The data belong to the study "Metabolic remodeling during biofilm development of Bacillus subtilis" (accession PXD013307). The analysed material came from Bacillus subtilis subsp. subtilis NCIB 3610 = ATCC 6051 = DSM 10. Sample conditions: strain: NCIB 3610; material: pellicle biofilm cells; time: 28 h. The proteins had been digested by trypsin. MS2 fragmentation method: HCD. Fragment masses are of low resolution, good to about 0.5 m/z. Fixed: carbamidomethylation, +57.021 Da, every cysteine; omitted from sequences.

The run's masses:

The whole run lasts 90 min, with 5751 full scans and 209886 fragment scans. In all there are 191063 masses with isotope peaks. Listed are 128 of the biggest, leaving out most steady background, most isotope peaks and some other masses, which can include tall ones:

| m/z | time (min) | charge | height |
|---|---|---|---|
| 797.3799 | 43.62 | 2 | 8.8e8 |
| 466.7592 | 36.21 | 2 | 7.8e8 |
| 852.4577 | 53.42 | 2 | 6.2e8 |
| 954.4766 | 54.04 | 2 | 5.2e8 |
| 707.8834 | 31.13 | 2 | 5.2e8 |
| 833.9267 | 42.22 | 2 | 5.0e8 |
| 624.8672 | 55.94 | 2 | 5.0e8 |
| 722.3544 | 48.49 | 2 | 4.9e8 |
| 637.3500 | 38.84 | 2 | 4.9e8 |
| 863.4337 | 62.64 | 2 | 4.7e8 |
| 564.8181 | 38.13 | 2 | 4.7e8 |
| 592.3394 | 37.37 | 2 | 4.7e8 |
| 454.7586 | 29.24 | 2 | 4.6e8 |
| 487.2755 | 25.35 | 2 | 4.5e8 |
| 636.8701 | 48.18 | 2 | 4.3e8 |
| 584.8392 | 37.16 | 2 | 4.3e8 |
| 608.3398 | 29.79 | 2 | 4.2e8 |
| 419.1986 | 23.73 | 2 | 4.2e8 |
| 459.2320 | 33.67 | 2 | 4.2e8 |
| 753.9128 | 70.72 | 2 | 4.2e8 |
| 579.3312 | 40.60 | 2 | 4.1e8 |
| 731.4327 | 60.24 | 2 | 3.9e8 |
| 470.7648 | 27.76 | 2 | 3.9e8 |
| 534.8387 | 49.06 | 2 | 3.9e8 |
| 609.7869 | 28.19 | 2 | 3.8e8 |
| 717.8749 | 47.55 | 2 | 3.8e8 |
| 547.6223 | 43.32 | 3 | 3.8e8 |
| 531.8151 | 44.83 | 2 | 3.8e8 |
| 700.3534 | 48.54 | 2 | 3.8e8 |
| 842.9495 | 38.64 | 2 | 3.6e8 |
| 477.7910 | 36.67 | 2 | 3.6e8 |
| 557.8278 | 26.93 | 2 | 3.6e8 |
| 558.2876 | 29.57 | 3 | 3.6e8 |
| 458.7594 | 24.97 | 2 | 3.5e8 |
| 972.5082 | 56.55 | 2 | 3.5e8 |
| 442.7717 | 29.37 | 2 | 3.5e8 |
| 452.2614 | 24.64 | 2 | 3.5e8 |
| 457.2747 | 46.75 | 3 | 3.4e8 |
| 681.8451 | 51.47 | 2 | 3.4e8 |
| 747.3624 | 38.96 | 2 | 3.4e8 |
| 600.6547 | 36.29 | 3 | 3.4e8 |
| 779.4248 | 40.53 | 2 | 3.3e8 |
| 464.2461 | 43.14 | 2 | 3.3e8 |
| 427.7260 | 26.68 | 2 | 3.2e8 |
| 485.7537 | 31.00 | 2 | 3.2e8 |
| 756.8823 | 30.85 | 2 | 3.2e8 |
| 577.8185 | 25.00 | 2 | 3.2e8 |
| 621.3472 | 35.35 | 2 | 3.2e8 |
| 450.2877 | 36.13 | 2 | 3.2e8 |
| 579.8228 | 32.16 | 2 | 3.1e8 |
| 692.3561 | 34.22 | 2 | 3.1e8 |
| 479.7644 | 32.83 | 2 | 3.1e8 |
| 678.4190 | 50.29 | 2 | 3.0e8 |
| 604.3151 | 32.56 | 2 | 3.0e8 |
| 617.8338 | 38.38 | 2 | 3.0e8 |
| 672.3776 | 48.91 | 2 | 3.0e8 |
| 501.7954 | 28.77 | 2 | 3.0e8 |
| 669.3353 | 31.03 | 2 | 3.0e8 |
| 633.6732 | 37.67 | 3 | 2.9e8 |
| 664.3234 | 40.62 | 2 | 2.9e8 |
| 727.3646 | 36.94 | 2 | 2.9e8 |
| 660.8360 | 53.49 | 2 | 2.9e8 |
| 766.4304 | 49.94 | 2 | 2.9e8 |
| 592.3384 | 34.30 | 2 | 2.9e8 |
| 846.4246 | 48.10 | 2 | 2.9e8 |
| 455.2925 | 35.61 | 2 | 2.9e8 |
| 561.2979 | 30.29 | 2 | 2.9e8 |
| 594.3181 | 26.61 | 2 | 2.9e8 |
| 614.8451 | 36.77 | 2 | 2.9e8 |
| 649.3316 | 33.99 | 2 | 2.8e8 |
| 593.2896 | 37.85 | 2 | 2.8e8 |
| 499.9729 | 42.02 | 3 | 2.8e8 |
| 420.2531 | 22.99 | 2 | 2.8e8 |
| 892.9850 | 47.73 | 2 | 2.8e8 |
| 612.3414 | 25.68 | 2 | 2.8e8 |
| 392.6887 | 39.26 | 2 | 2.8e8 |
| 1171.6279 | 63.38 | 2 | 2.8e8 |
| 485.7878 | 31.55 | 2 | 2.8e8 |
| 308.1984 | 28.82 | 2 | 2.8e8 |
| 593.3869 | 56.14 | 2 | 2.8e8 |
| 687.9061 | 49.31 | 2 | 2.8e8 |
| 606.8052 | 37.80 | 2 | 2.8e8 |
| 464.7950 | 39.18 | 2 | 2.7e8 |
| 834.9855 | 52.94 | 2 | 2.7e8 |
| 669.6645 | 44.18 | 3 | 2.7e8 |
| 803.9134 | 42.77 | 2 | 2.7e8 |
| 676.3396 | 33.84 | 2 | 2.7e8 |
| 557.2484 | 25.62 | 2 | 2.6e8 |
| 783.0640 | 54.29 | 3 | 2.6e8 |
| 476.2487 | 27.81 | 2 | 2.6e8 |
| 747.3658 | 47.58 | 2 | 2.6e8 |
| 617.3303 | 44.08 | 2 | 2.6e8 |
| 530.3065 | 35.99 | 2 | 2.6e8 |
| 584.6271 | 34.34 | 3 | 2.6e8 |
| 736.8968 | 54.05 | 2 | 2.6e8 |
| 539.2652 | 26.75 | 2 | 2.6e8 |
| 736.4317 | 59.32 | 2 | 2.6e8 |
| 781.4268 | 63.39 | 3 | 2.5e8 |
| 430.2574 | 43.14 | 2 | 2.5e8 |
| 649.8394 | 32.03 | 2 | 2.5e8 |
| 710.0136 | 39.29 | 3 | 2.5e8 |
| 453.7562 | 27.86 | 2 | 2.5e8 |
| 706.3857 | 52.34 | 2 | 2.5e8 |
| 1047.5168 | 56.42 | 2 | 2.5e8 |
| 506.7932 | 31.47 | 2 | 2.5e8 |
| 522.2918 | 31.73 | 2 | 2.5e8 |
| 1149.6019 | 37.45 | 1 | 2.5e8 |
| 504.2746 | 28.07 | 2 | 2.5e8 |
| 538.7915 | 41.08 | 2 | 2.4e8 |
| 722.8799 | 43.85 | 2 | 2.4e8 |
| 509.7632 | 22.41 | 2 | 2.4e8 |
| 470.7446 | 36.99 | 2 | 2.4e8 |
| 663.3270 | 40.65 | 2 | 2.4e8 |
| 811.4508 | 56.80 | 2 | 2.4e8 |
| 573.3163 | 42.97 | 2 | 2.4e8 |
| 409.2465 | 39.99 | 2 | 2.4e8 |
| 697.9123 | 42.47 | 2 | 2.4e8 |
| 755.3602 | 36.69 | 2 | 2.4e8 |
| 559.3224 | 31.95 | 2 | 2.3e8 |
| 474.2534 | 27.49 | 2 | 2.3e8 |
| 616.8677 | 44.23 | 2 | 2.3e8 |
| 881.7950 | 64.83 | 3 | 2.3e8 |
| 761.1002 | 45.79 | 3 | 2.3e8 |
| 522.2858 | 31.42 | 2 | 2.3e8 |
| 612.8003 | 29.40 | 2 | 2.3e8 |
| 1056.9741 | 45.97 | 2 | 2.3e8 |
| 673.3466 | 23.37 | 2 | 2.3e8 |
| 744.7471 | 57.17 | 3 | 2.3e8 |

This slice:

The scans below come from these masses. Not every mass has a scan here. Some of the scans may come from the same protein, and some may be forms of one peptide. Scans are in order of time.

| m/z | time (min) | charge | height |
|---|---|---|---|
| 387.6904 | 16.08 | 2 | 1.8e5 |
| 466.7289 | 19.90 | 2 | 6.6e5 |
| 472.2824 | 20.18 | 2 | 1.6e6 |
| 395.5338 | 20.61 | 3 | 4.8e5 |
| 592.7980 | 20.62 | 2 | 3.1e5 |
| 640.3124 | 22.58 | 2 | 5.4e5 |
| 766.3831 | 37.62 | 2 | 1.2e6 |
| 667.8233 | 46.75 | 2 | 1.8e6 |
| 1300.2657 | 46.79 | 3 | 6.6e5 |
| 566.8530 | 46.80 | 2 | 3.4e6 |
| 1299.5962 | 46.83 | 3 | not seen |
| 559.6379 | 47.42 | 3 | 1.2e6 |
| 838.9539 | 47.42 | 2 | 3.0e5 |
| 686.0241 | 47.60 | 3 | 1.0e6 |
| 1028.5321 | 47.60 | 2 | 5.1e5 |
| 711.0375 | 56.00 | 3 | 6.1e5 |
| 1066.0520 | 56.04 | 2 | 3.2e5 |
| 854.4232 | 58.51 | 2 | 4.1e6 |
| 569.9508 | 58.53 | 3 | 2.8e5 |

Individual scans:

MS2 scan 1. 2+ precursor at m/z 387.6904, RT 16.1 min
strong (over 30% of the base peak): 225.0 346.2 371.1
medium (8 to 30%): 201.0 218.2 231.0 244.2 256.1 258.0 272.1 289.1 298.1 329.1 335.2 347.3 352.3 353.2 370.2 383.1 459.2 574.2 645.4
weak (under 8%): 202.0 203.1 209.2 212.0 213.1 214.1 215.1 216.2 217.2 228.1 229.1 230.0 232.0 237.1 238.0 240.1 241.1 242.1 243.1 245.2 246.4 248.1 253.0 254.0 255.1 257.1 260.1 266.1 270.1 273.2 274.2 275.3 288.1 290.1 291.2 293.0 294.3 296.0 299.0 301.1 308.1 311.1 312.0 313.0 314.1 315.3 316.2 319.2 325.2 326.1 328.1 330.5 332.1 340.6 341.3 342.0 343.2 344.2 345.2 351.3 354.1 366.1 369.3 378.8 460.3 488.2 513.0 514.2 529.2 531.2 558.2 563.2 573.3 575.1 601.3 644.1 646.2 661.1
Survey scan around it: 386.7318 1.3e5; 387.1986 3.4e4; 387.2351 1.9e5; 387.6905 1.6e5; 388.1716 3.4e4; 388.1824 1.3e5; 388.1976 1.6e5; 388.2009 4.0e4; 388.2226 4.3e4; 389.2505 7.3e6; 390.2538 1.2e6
Peak assignments:
* 346.2 = y3
* 574.2 = y5
* 201.0 = b2
* 459.2 = y4
* 298.1 = b3-H2O
* 289.1 = y2
* 329.1 = y3-NH3
* 645.4 = y6
* 460.3 = y4+i
* 575.1 = y5+i
* 316.2 = b3
* 646.2 = y6+i
* 288.1 = a3
Proposed sequence: EADIGNR (likely)

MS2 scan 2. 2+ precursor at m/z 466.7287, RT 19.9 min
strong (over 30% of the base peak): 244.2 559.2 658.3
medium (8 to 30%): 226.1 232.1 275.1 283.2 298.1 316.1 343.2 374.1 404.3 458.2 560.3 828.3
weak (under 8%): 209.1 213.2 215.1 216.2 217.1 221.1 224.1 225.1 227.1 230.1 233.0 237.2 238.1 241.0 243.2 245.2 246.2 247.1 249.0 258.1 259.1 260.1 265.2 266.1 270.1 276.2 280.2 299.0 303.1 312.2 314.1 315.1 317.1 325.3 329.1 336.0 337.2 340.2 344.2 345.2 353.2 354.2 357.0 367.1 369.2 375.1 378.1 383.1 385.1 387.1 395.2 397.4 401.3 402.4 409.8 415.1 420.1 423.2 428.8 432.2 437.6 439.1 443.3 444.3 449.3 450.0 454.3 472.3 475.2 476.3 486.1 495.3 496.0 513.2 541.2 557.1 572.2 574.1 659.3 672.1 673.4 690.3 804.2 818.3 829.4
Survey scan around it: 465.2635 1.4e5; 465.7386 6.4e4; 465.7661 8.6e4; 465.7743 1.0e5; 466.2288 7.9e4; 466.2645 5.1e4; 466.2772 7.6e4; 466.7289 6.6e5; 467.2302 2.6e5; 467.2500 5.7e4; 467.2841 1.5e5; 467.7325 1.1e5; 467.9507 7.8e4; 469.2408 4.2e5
Peak assignments:
* 244.2 = y2
* 559.2 = y5
* 658.3 = y6
* 275.1 = b2
* 343.2 = y3
* 226.1 = y2-H2O
* 560.3 = y5+i
* 374.1 = b3
* 258.1 = b2-NH3
* 659.3 = y6+i
* 472.3 = y4
* 818.3 = y7
* 572.2 = b5-H2O
* 375.1 = b3+i
Proposed sequence: NCVSEVPK (near certain)

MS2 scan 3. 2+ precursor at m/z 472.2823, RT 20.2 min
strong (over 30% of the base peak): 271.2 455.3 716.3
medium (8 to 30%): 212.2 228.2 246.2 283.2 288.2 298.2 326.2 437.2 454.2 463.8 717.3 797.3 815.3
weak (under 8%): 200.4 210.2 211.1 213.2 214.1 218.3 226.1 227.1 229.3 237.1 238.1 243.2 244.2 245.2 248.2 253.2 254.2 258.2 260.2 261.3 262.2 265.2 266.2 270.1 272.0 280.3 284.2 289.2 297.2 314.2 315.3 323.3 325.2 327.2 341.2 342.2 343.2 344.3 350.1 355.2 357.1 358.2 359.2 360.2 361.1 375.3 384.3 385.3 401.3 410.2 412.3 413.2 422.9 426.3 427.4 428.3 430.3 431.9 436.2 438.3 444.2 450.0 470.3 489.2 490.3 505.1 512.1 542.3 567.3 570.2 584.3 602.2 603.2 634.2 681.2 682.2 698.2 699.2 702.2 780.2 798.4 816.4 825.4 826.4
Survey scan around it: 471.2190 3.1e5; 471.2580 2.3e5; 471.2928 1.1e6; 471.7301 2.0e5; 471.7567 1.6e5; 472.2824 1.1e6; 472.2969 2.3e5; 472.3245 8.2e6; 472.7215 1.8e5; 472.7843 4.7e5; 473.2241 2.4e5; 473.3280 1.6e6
Peak assignments:
* 455.3 = b4
* 716.3 = y6
* 815.3 = y7
* 437.2 = b4-H2O
* 246.2 = y2
* 797.3 = b7
* 717.3 = y6+i
* 325.2 = b3-NH3
* 489.2 = y4
* 360.2 = y3
* 816.4 = y7+i
* 211.1 = b2-NH3
* 314.2 = a3
* 210.2 = b2-H2O
* 490.3 = y4+i
Proposed sequence: KVNIENVK (near certain)

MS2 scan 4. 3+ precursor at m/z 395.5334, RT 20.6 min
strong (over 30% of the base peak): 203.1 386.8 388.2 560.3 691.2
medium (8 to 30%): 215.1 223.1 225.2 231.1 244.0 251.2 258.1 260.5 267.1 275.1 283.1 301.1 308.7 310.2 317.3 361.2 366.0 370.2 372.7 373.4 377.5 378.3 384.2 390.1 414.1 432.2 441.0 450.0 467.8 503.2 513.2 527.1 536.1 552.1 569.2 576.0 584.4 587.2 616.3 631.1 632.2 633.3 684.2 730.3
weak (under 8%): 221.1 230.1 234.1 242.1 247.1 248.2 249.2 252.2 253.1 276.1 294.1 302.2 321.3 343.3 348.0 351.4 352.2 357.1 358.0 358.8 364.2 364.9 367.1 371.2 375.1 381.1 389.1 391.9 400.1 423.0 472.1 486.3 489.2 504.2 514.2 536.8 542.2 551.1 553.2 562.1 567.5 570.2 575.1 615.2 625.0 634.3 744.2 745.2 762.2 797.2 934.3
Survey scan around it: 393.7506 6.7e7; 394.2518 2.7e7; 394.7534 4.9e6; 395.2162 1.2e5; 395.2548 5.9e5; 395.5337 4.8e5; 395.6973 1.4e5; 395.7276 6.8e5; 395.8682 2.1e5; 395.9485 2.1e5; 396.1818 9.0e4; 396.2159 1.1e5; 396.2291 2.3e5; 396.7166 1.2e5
Peak assignments:
* 388.2 = b3
* 467.8 = y7(2+)
* 251.2 = b2 or b4(2+)
* 308.7 = b5(2+)
* 310.2 = y2
* 370.2 = b3-H2O
* 536.1 = y8(2+)
* 372.7 = b6(2+)
* 684.2 = y5
* 616.3 = b5
* 569.2 = y4
* 223.1 = a2
* 744.2 = b6
* 389.1 = b3+i
* 934.3 = y7
Proposed sequence: LHHIDQMYK (near certain)

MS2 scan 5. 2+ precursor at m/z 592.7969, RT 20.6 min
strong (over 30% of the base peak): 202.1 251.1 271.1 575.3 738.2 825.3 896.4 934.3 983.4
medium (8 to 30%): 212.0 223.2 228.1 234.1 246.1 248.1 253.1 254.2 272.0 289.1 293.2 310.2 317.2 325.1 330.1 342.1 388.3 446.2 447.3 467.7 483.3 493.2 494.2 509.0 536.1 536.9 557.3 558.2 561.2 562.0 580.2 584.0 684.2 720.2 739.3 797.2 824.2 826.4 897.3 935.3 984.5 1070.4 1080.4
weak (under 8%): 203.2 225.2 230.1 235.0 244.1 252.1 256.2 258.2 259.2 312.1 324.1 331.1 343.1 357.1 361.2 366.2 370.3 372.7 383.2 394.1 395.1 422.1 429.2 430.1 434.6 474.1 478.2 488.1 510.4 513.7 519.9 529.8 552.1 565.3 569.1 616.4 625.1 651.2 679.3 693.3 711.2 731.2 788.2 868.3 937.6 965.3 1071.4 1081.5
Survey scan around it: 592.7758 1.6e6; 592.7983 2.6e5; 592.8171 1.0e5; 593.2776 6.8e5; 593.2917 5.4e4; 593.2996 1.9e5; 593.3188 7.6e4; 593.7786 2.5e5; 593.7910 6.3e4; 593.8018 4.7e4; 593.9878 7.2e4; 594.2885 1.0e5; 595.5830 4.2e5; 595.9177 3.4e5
The same neutral mass as scan 4, in a different charge state and at about the same time. The peaks in common include that scan's b3, y2, y4, y5, y7 and y7(2+).
Peak assignments:
* 251.1 = b2
* 934.3 = y7
* 223.2 = a2
* 584.0 = p-H2O(2+)
* 483.3 = b4-H2O
* 684.2 = y5
* 935.3 = y7+i
* 797.2 = y6
* 388.3 = b3
* 310.2 = y2
* 293.2 = y2-NH3
* 467.7 = y7(2+)
* 569.1 = y4
* 552.1 = y4-NH3
Proposed sequence: LHHIDQMYK (near certain)

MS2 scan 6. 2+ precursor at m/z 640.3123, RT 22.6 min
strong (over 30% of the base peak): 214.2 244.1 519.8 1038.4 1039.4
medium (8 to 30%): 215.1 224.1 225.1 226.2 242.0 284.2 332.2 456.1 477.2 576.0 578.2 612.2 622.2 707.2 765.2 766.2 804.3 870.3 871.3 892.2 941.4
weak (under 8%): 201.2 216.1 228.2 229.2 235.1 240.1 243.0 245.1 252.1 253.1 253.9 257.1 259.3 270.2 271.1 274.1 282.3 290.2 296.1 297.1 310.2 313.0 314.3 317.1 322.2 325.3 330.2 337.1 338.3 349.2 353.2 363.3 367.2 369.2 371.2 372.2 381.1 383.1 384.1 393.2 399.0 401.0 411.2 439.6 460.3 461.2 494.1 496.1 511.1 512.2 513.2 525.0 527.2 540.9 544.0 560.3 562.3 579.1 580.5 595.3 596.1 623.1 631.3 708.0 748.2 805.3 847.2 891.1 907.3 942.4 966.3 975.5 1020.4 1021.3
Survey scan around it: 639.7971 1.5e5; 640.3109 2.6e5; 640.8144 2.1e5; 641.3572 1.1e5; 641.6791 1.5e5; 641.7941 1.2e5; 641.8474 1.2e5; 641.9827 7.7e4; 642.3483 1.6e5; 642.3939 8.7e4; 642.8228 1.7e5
Peak assignments:
* 214.2 = a2
* 1038.4 = y9
* 1039.4 = y9+i
* 519.8 = y9(2+)
* 244.1 = y2-H2O
* 870.3 = y7
* 578.2 = y5
* 242.0 = b2
* 224.1 = b2-H2O
* 941.4 = y8
* 707.2 = y6
* 871.3 = y7+i
* 477.2 = y4
* 579.1 = y5+i
* 1021.3 = y9-NH3
* 322.2 = b3-NH3
* 393.2 = b4-NH3
* 942.4 = y8+i
* 1020.4 = y9-H2O
Proposed sequence: QIPAYETNTDK (near certain)

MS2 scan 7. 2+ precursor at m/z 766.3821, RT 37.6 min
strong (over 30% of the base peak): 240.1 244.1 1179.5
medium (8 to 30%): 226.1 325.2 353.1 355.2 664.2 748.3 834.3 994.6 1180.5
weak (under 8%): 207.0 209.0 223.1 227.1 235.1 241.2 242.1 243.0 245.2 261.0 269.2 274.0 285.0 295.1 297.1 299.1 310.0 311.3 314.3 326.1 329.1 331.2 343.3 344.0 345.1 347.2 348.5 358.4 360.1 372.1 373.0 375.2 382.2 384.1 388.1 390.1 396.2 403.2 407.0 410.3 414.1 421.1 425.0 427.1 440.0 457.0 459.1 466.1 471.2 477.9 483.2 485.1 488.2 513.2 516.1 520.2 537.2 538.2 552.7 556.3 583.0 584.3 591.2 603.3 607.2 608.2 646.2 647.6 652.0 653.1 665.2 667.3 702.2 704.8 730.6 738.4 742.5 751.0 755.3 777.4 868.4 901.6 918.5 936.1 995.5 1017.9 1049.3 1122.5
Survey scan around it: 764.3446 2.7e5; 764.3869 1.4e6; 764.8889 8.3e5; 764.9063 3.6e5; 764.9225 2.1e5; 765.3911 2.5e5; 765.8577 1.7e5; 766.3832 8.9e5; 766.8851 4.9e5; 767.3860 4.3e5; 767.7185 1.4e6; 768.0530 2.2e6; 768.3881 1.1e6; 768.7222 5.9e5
Peak assignments:
* 240.1 = b3
* 244.1 = y2
* 1179.5 = y11
* 325.2 = a4
* 664.2 = y6
* 994.6 = y9 or b11-H2O
* 355.2 = y3-H2O
* 226.1 = y2-H2O
* 353.1 = b4
* 1180.5 = y11+i
* 834.3 = y8
* 607.2 = y5
* 665.2 = y6+i
* 538.2 = b6
* 382.2 = a5
* 777.4 = y7
* 868.4 = b9
* 755.3 = b8
* 608.2 = y5+i
* 1122.5 = y10
Proposed sequence: PAAIGQCGIGSFEPK (near certain)

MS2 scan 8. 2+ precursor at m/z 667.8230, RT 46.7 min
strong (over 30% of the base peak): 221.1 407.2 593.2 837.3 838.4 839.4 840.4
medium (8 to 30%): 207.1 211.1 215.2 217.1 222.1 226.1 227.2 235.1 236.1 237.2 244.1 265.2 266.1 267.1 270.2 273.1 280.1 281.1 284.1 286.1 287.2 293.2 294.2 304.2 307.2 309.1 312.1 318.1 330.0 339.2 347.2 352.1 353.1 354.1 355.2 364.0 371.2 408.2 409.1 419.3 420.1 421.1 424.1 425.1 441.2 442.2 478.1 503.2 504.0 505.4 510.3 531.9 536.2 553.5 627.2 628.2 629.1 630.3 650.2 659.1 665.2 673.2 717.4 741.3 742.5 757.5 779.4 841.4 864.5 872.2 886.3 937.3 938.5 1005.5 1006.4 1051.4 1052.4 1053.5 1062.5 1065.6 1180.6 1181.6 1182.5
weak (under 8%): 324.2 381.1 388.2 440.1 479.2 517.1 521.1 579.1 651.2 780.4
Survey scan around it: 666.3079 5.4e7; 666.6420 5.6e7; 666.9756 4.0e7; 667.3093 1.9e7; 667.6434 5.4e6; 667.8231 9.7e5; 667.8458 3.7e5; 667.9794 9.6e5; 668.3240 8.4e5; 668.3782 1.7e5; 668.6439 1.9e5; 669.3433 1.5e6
Peak assignments:
* 593.2 = y5
* 407.2 = y3
* 294.2 = y2
* 779.4 = y6
* 1005.5 = y8
* 1062.5 = y9
* 330.0 = b4
* 503.2 = y8(2+)
* 1006.4 = y8+i
* 531.9 = y9(2+)
* 312.1 = b4-H2O
* 536.2 = y4
* 273.1 = b3
* 780.4 = y6+i
* 381.1 = y6-H2O(2+)
Proposed sequence: TGNGPEWGELFK (very likely)

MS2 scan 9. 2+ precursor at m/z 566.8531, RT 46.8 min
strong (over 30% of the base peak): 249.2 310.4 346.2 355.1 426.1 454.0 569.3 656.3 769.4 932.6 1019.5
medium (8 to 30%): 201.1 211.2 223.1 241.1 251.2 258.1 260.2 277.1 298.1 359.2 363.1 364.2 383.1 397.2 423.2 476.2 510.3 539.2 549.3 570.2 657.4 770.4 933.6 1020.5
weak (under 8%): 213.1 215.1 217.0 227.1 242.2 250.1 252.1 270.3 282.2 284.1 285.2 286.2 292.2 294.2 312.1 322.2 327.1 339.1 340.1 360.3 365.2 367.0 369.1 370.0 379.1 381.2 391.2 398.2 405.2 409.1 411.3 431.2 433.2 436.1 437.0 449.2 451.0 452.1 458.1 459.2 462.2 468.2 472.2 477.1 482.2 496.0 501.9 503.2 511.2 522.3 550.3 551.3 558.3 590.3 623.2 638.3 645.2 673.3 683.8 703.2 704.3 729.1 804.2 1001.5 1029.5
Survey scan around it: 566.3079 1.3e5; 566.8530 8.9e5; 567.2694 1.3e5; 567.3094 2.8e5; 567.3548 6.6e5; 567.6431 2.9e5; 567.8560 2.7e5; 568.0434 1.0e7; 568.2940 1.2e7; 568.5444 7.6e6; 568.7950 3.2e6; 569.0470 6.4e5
Peak assignments:
* 656.3 = y6
* 769.4 = y7
* 932.6 = y8
* 346.2 = b3-H2O
* 1019.5 = y9
* 569.3 = y5
* 201.1 = b2
* 510.3 = y9(2+)
* 657.4 = y6+i
* 364.2 = b3
* 359.2 = y3
* 260.2 = y2
* 1020.5 = y9+i
* 770.4 = y7+i
* 570.2 = y5+i
* 933.6 = y8+i
* 365.2 = b3+i
* 449.2 = a4
* 1001.5 = y9-H2O
* 638.3 = y6-H2O
* 472.2 = y4
* 360.3 = y3+i
Proposed sequence: LSYISPIVIK (near certain)

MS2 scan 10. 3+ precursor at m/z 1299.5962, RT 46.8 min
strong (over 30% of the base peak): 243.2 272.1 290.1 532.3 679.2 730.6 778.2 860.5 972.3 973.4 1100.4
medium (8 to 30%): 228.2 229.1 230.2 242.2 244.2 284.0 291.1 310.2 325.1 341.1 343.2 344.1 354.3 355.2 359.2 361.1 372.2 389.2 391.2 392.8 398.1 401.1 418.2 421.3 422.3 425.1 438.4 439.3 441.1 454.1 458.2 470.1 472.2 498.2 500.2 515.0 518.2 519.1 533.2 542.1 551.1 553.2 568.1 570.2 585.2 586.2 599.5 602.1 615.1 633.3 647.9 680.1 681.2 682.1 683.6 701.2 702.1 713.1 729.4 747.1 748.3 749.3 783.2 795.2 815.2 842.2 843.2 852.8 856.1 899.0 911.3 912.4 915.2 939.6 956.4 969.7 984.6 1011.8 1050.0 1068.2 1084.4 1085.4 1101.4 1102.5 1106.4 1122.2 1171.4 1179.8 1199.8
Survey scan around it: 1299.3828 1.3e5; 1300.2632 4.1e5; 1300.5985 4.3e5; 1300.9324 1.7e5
Peak assignments:
* 730.6 = y12(2+)
* 679.2 = y5
* 290.1 = b3
* 972.3 = y8
* 272.1 = b3-H2O
* 532.3 = y4
* 860.5 = b8
* 1100.4 = y9
* 973.4 = y8+i
* 778.2 = y6
* 1101.4 = y9+i
* 680.1 = y5+i
* 1179.8 = y19(2+)
* 984.6 = y16(2+)
* 389.2 = b4
* 533.2 = y4+i
* 518.2 = b5
* 633.3 = b6
* 747.1 = b7
* 956.4 = b9-H2O or b17-H2O(2+)
* 418.2 = y3
* 915.2 = y7
* 1122.2 = y18(2+)
* 1084.4 = b10-H2O
Proposed sequence: SSDVEDNINQPVIQDQFTYDEPYVQGHVFNNER (near certain)

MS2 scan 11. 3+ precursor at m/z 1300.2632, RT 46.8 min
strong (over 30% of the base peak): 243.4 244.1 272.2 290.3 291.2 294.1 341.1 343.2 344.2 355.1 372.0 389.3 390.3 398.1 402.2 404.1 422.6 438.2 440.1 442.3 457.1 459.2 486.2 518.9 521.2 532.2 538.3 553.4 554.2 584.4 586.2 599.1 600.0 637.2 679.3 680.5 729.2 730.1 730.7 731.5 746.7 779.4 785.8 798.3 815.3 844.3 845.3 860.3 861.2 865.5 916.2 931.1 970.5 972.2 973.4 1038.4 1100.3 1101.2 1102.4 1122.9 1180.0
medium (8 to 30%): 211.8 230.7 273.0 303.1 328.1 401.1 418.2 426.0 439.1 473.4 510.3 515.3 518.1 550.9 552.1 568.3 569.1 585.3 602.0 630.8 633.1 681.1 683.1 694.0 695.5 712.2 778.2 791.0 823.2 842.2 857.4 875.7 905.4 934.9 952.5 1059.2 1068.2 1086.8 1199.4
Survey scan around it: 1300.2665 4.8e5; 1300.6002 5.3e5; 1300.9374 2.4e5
Peak assignments:
* 679.3 = y5
* 860.3 = b8
* 972.2 = y8
* 1180.0 = y19(2+)
* 1100.3 = y9
* 532.2 = y4
* 861.2 = b8+i
* 633.1 = b6
* 401.1 = y3-NH3
* 1199.4 = y10 or b11
* 550.9 = y9(2+)
* 518.1 = b5
* 842.2 = b8-H2O
* 418.2 = y3
* 778.2 = y6
Proposed sequence: SSDVEDNINQPVIQDQFTYDEPYVQGHVFNNER picked at isotope +2 (very likely) / SSDVEDNINQPVIQDQ(deam)FTYDEPYVQGHVFNNER picked at isotope +1 (long shot)
The extra dalton could be deamidation or an isotope peak.

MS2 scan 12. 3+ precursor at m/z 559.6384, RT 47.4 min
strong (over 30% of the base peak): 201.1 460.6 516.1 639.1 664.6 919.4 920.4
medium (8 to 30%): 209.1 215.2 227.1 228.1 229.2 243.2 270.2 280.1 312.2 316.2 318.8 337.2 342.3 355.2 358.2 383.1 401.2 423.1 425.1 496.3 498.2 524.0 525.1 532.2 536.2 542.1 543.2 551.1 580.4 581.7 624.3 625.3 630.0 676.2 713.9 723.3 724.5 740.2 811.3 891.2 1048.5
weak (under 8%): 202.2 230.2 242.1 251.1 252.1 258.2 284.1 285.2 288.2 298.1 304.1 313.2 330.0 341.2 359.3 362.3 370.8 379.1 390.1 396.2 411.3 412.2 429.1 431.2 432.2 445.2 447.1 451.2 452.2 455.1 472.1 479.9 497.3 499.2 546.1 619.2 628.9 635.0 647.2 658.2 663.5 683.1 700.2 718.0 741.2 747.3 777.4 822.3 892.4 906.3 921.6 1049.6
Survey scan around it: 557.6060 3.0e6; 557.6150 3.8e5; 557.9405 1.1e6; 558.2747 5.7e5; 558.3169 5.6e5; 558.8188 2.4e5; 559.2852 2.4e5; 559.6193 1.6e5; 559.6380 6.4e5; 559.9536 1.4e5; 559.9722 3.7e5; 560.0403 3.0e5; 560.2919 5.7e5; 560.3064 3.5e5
Peak assignments:
* 460.6 = y8(2+)
* 201.1 = b2 or b4(2+)
* 919.4 = y8
* 516.1 = b5
* 639.1 = y11(2+)
* 723.3 = y6
* 624.3 = y5
* 740.2 = b7-H2O
* 581.7 = y10(2+)
* 496.3 = y4
* 312.2 = y2
* 1048.5 = y9
* 425.1 = y3
* 625.3 = y5+i
* 498.2 = b5-H2O
* 383.1 = b4-H2O
* 401.2 = b4
* 497.3 = y4+i
* 741.2 = b7-H2O+i
* 1049.6 = y9+i
* 288.2 = b3
Proposed sequence: EASLDIEPVVQALHR (near certain)

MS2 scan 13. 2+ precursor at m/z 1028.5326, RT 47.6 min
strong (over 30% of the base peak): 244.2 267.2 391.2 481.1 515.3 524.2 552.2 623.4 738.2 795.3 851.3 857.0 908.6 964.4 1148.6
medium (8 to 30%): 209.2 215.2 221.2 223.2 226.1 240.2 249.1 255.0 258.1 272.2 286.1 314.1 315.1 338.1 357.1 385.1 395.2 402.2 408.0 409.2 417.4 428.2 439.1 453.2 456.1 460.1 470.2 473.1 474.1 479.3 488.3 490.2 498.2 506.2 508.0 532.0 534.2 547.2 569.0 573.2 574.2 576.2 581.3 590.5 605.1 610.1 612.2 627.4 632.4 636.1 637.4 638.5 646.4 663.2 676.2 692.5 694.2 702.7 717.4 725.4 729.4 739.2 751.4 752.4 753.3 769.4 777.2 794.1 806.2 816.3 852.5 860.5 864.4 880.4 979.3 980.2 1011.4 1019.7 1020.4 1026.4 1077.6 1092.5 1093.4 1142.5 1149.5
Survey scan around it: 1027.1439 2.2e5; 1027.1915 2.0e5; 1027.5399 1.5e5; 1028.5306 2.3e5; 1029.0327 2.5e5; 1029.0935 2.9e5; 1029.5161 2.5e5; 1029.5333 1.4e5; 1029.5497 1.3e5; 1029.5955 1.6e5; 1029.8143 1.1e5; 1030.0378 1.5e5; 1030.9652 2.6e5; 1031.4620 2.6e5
Peak assignments:
* 244.2 = y2
* 851.3 = y8
* 481.1 = b4
* 1148.6 = y11
* 552.2 = b5
* 964.4 = y9
* 908.6 = b9
* 738.2 = b7
* 391.2 = y3
* 857.0 = y17(2+)
* 524.2 = a5
* 795.3 = b8
* 623.4 = b6
* 979.3 = b10
* 1092.5 = b11
* 226.1 = y2-H2O
* 663.2 = y6
* 1019.7 = p-H2O(2+)
* 1149.5 = y11+i
* 453.2 = a4
* 215.2 = b2
* 1077.6 = y10
* 576.2 = y5
* 739.2 = b7+i
* 1093.4 = b11+i
* 534.2 = b5-H2O
* 794.1 = y7
* 880.4 = a9
Proposed sequence: TIEHAADGIAIIGMSGQFPK (near certain)

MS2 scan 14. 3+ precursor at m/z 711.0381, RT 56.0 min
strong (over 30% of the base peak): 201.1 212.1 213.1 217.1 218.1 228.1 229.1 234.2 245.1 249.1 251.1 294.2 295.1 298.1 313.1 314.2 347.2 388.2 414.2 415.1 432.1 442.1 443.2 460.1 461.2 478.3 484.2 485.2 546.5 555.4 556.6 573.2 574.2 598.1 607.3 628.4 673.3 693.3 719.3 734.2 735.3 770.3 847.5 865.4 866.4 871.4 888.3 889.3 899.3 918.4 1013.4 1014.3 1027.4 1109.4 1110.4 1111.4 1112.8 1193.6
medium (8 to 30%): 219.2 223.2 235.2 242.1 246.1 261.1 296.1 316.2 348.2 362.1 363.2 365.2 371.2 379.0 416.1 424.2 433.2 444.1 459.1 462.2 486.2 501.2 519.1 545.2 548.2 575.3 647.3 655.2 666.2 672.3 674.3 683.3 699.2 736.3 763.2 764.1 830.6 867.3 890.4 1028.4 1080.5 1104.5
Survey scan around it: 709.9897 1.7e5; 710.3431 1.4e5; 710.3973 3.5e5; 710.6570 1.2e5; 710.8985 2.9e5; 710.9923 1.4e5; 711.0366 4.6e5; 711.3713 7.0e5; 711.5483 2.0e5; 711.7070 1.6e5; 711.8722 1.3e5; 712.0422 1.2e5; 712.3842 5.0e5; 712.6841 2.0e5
Peak assignments:
* 460.1 = y9(2+)
* 1027.4 = b9
* 719.3 = y7
* 847.5 = y8
* 770.3 = b7
* 201.1 = b3(2+)
* 918.4 = y9
* 294.2 = y2
* 899.3 = b8
* 607.3 = b10(2+)
* 478.3 = y4
* 699.2 = b6
* 365.2 = y3
* 424.2 = y8(2+)
* 1104.5 = y10
* 1028.4 = b9+i
Proposed sequence: DREINAAEQWAQGALIAFK (near certain)

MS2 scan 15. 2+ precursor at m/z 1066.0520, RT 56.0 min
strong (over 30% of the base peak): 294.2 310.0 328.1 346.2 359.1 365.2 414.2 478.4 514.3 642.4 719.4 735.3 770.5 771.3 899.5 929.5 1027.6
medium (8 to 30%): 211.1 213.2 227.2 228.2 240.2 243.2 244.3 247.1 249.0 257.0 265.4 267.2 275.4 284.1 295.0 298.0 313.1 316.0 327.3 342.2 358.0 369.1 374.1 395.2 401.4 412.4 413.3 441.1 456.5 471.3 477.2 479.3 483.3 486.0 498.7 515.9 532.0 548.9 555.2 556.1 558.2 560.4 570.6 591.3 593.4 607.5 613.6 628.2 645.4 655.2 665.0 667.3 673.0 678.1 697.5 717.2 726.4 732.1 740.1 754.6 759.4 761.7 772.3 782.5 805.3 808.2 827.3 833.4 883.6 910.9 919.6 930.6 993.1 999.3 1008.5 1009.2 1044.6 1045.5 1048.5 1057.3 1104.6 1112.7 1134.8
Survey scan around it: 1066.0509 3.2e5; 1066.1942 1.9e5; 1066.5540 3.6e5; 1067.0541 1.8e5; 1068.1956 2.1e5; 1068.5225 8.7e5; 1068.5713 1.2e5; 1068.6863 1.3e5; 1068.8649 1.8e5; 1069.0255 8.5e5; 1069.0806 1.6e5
The same neutral mass as scan 14, at another charge and at about the same time. The peaks in common include scan 14's b7, b8, b9, y2, y3, y4, y7 and y10.
Peak assignments:
* 365.2 = y3
* 770.5 = b7
* 294.2 = y2
* 514.3 = b4
* 1027.6 = b9
* 899.5 = b8
* 719.4 = y7
* 478.4 = y4
* 1057.3 = p-H2O(2+)
* 401.4 = b3
* 645.4 = y6-NH3
* 1104.6 = y10
* 479.3 = y4+i
Proposed sequence: DREINAAEQWAQGALIAFK (near certain)

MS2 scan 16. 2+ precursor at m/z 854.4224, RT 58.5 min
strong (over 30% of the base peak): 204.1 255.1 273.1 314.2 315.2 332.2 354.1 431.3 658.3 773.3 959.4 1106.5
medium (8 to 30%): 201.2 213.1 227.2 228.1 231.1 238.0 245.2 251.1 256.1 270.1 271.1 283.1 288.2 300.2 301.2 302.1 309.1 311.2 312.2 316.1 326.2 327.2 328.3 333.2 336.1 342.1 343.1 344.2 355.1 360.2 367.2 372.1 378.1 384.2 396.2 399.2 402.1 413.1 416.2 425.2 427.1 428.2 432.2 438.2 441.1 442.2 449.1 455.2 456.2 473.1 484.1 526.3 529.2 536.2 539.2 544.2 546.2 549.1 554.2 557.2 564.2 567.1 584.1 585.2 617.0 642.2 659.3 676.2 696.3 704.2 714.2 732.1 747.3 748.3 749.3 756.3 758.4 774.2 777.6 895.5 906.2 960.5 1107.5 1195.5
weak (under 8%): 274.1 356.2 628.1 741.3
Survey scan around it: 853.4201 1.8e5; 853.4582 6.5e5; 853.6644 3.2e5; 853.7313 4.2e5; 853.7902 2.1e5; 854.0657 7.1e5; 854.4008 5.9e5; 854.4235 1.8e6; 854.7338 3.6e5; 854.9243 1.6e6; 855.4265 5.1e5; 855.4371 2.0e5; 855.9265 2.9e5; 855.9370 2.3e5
Peak assignments:
* 255.1 = b3-H2O
* 273.1 = b3
* 332.2 = y3
* 1106.5 = y9
* 959.4 = y8
* 431.3 = y4
* 204.1 = y2
* 773.3 = y7
* 354.1 = b4-H2O
* 658.3 = y6
* 314.2 = y3-H2O
* 1107.5 = y9+i
* 960.5 = y8+i
* 544.2 = y5
* 456.2 = b5-NH3
* 774.2 = y7+i
* 659.3 = y6+i
* 585.2 = b6-NH3
* 455.2 = b5-H2O
* 584.1 = b6-H2O
* 432.2 = y4+i
* 473.1 = b5
* 413.1 = y4-H2O
* 372.1 = b4
* 245.2 = a3
* 526.3 = y5-H2O
Proposed sequence: ANSVTEFWDNLVQGK (near certain)

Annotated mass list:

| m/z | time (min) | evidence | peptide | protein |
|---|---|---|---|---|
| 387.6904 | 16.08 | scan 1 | EADIGNR (uncertain) | pksR, if the peptide is right |
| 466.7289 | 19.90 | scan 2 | NCVSEVPK | pksR |
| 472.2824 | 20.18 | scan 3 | KVNIENVK | pksR |
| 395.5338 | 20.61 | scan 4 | LHHIDQMYK | pksR |
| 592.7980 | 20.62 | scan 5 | LHHIDQMYK | pksR |
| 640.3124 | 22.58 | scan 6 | QIPAYETNTDK | pksR |
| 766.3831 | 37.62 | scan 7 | PAAIGQCGIGSFEPK | pksR |
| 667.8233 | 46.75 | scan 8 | TGNGPEWGELFK | pksR |
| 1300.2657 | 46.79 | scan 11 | SSDVEDNINQPVIQDQFTYDEPYVQGHVFNNER picked at isotope +2 | pksR |
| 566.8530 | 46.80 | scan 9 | LSYISPIVIK | pksR |
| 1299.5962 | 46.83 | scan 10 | SSDVEDNINQPVIQDQFTYDEPYVQGHVFNNER | pksR |
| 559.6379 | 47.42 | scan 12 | EASLDIEPVVQALHR | pksR |
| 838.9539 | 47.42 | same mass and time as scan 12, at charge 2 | EASLDIEPVVQALHR | pksR |
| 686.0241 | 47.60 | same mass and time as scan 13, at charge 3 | TIEHAADGIAIIGMSGQFPK | pksR |
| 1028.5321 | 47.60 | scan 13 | TIEHAADGIAIIGMSGQFPK | pksR |
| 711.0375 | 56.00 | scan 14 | DREINAAEQWAQGALIAFK | pksR |
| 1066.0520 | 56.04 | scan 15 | DREINAAEQWAQGALIAFK | pksR |
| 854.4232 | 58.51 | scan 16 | ANSVTEFWDNLVQGK | pksR |
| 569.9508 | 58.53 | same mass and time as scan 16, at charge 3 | ANSVTEFWDNLVQGK | pksR |

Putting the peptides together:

- Scans 2, 3, 4, 5, 6, 7, 8, 9, 10, 11, 12, 13, 14, 15 and 16: 12 peptides of Polyketide synthase PksR (pksR, O31784). These scans cover residues 1003-1017, 1071-1089, 1124-1156, 1186-1195, 1229-1251, 1257-1277 and 1512-1565 of its 2543 residues. Scan 1 may belong here too.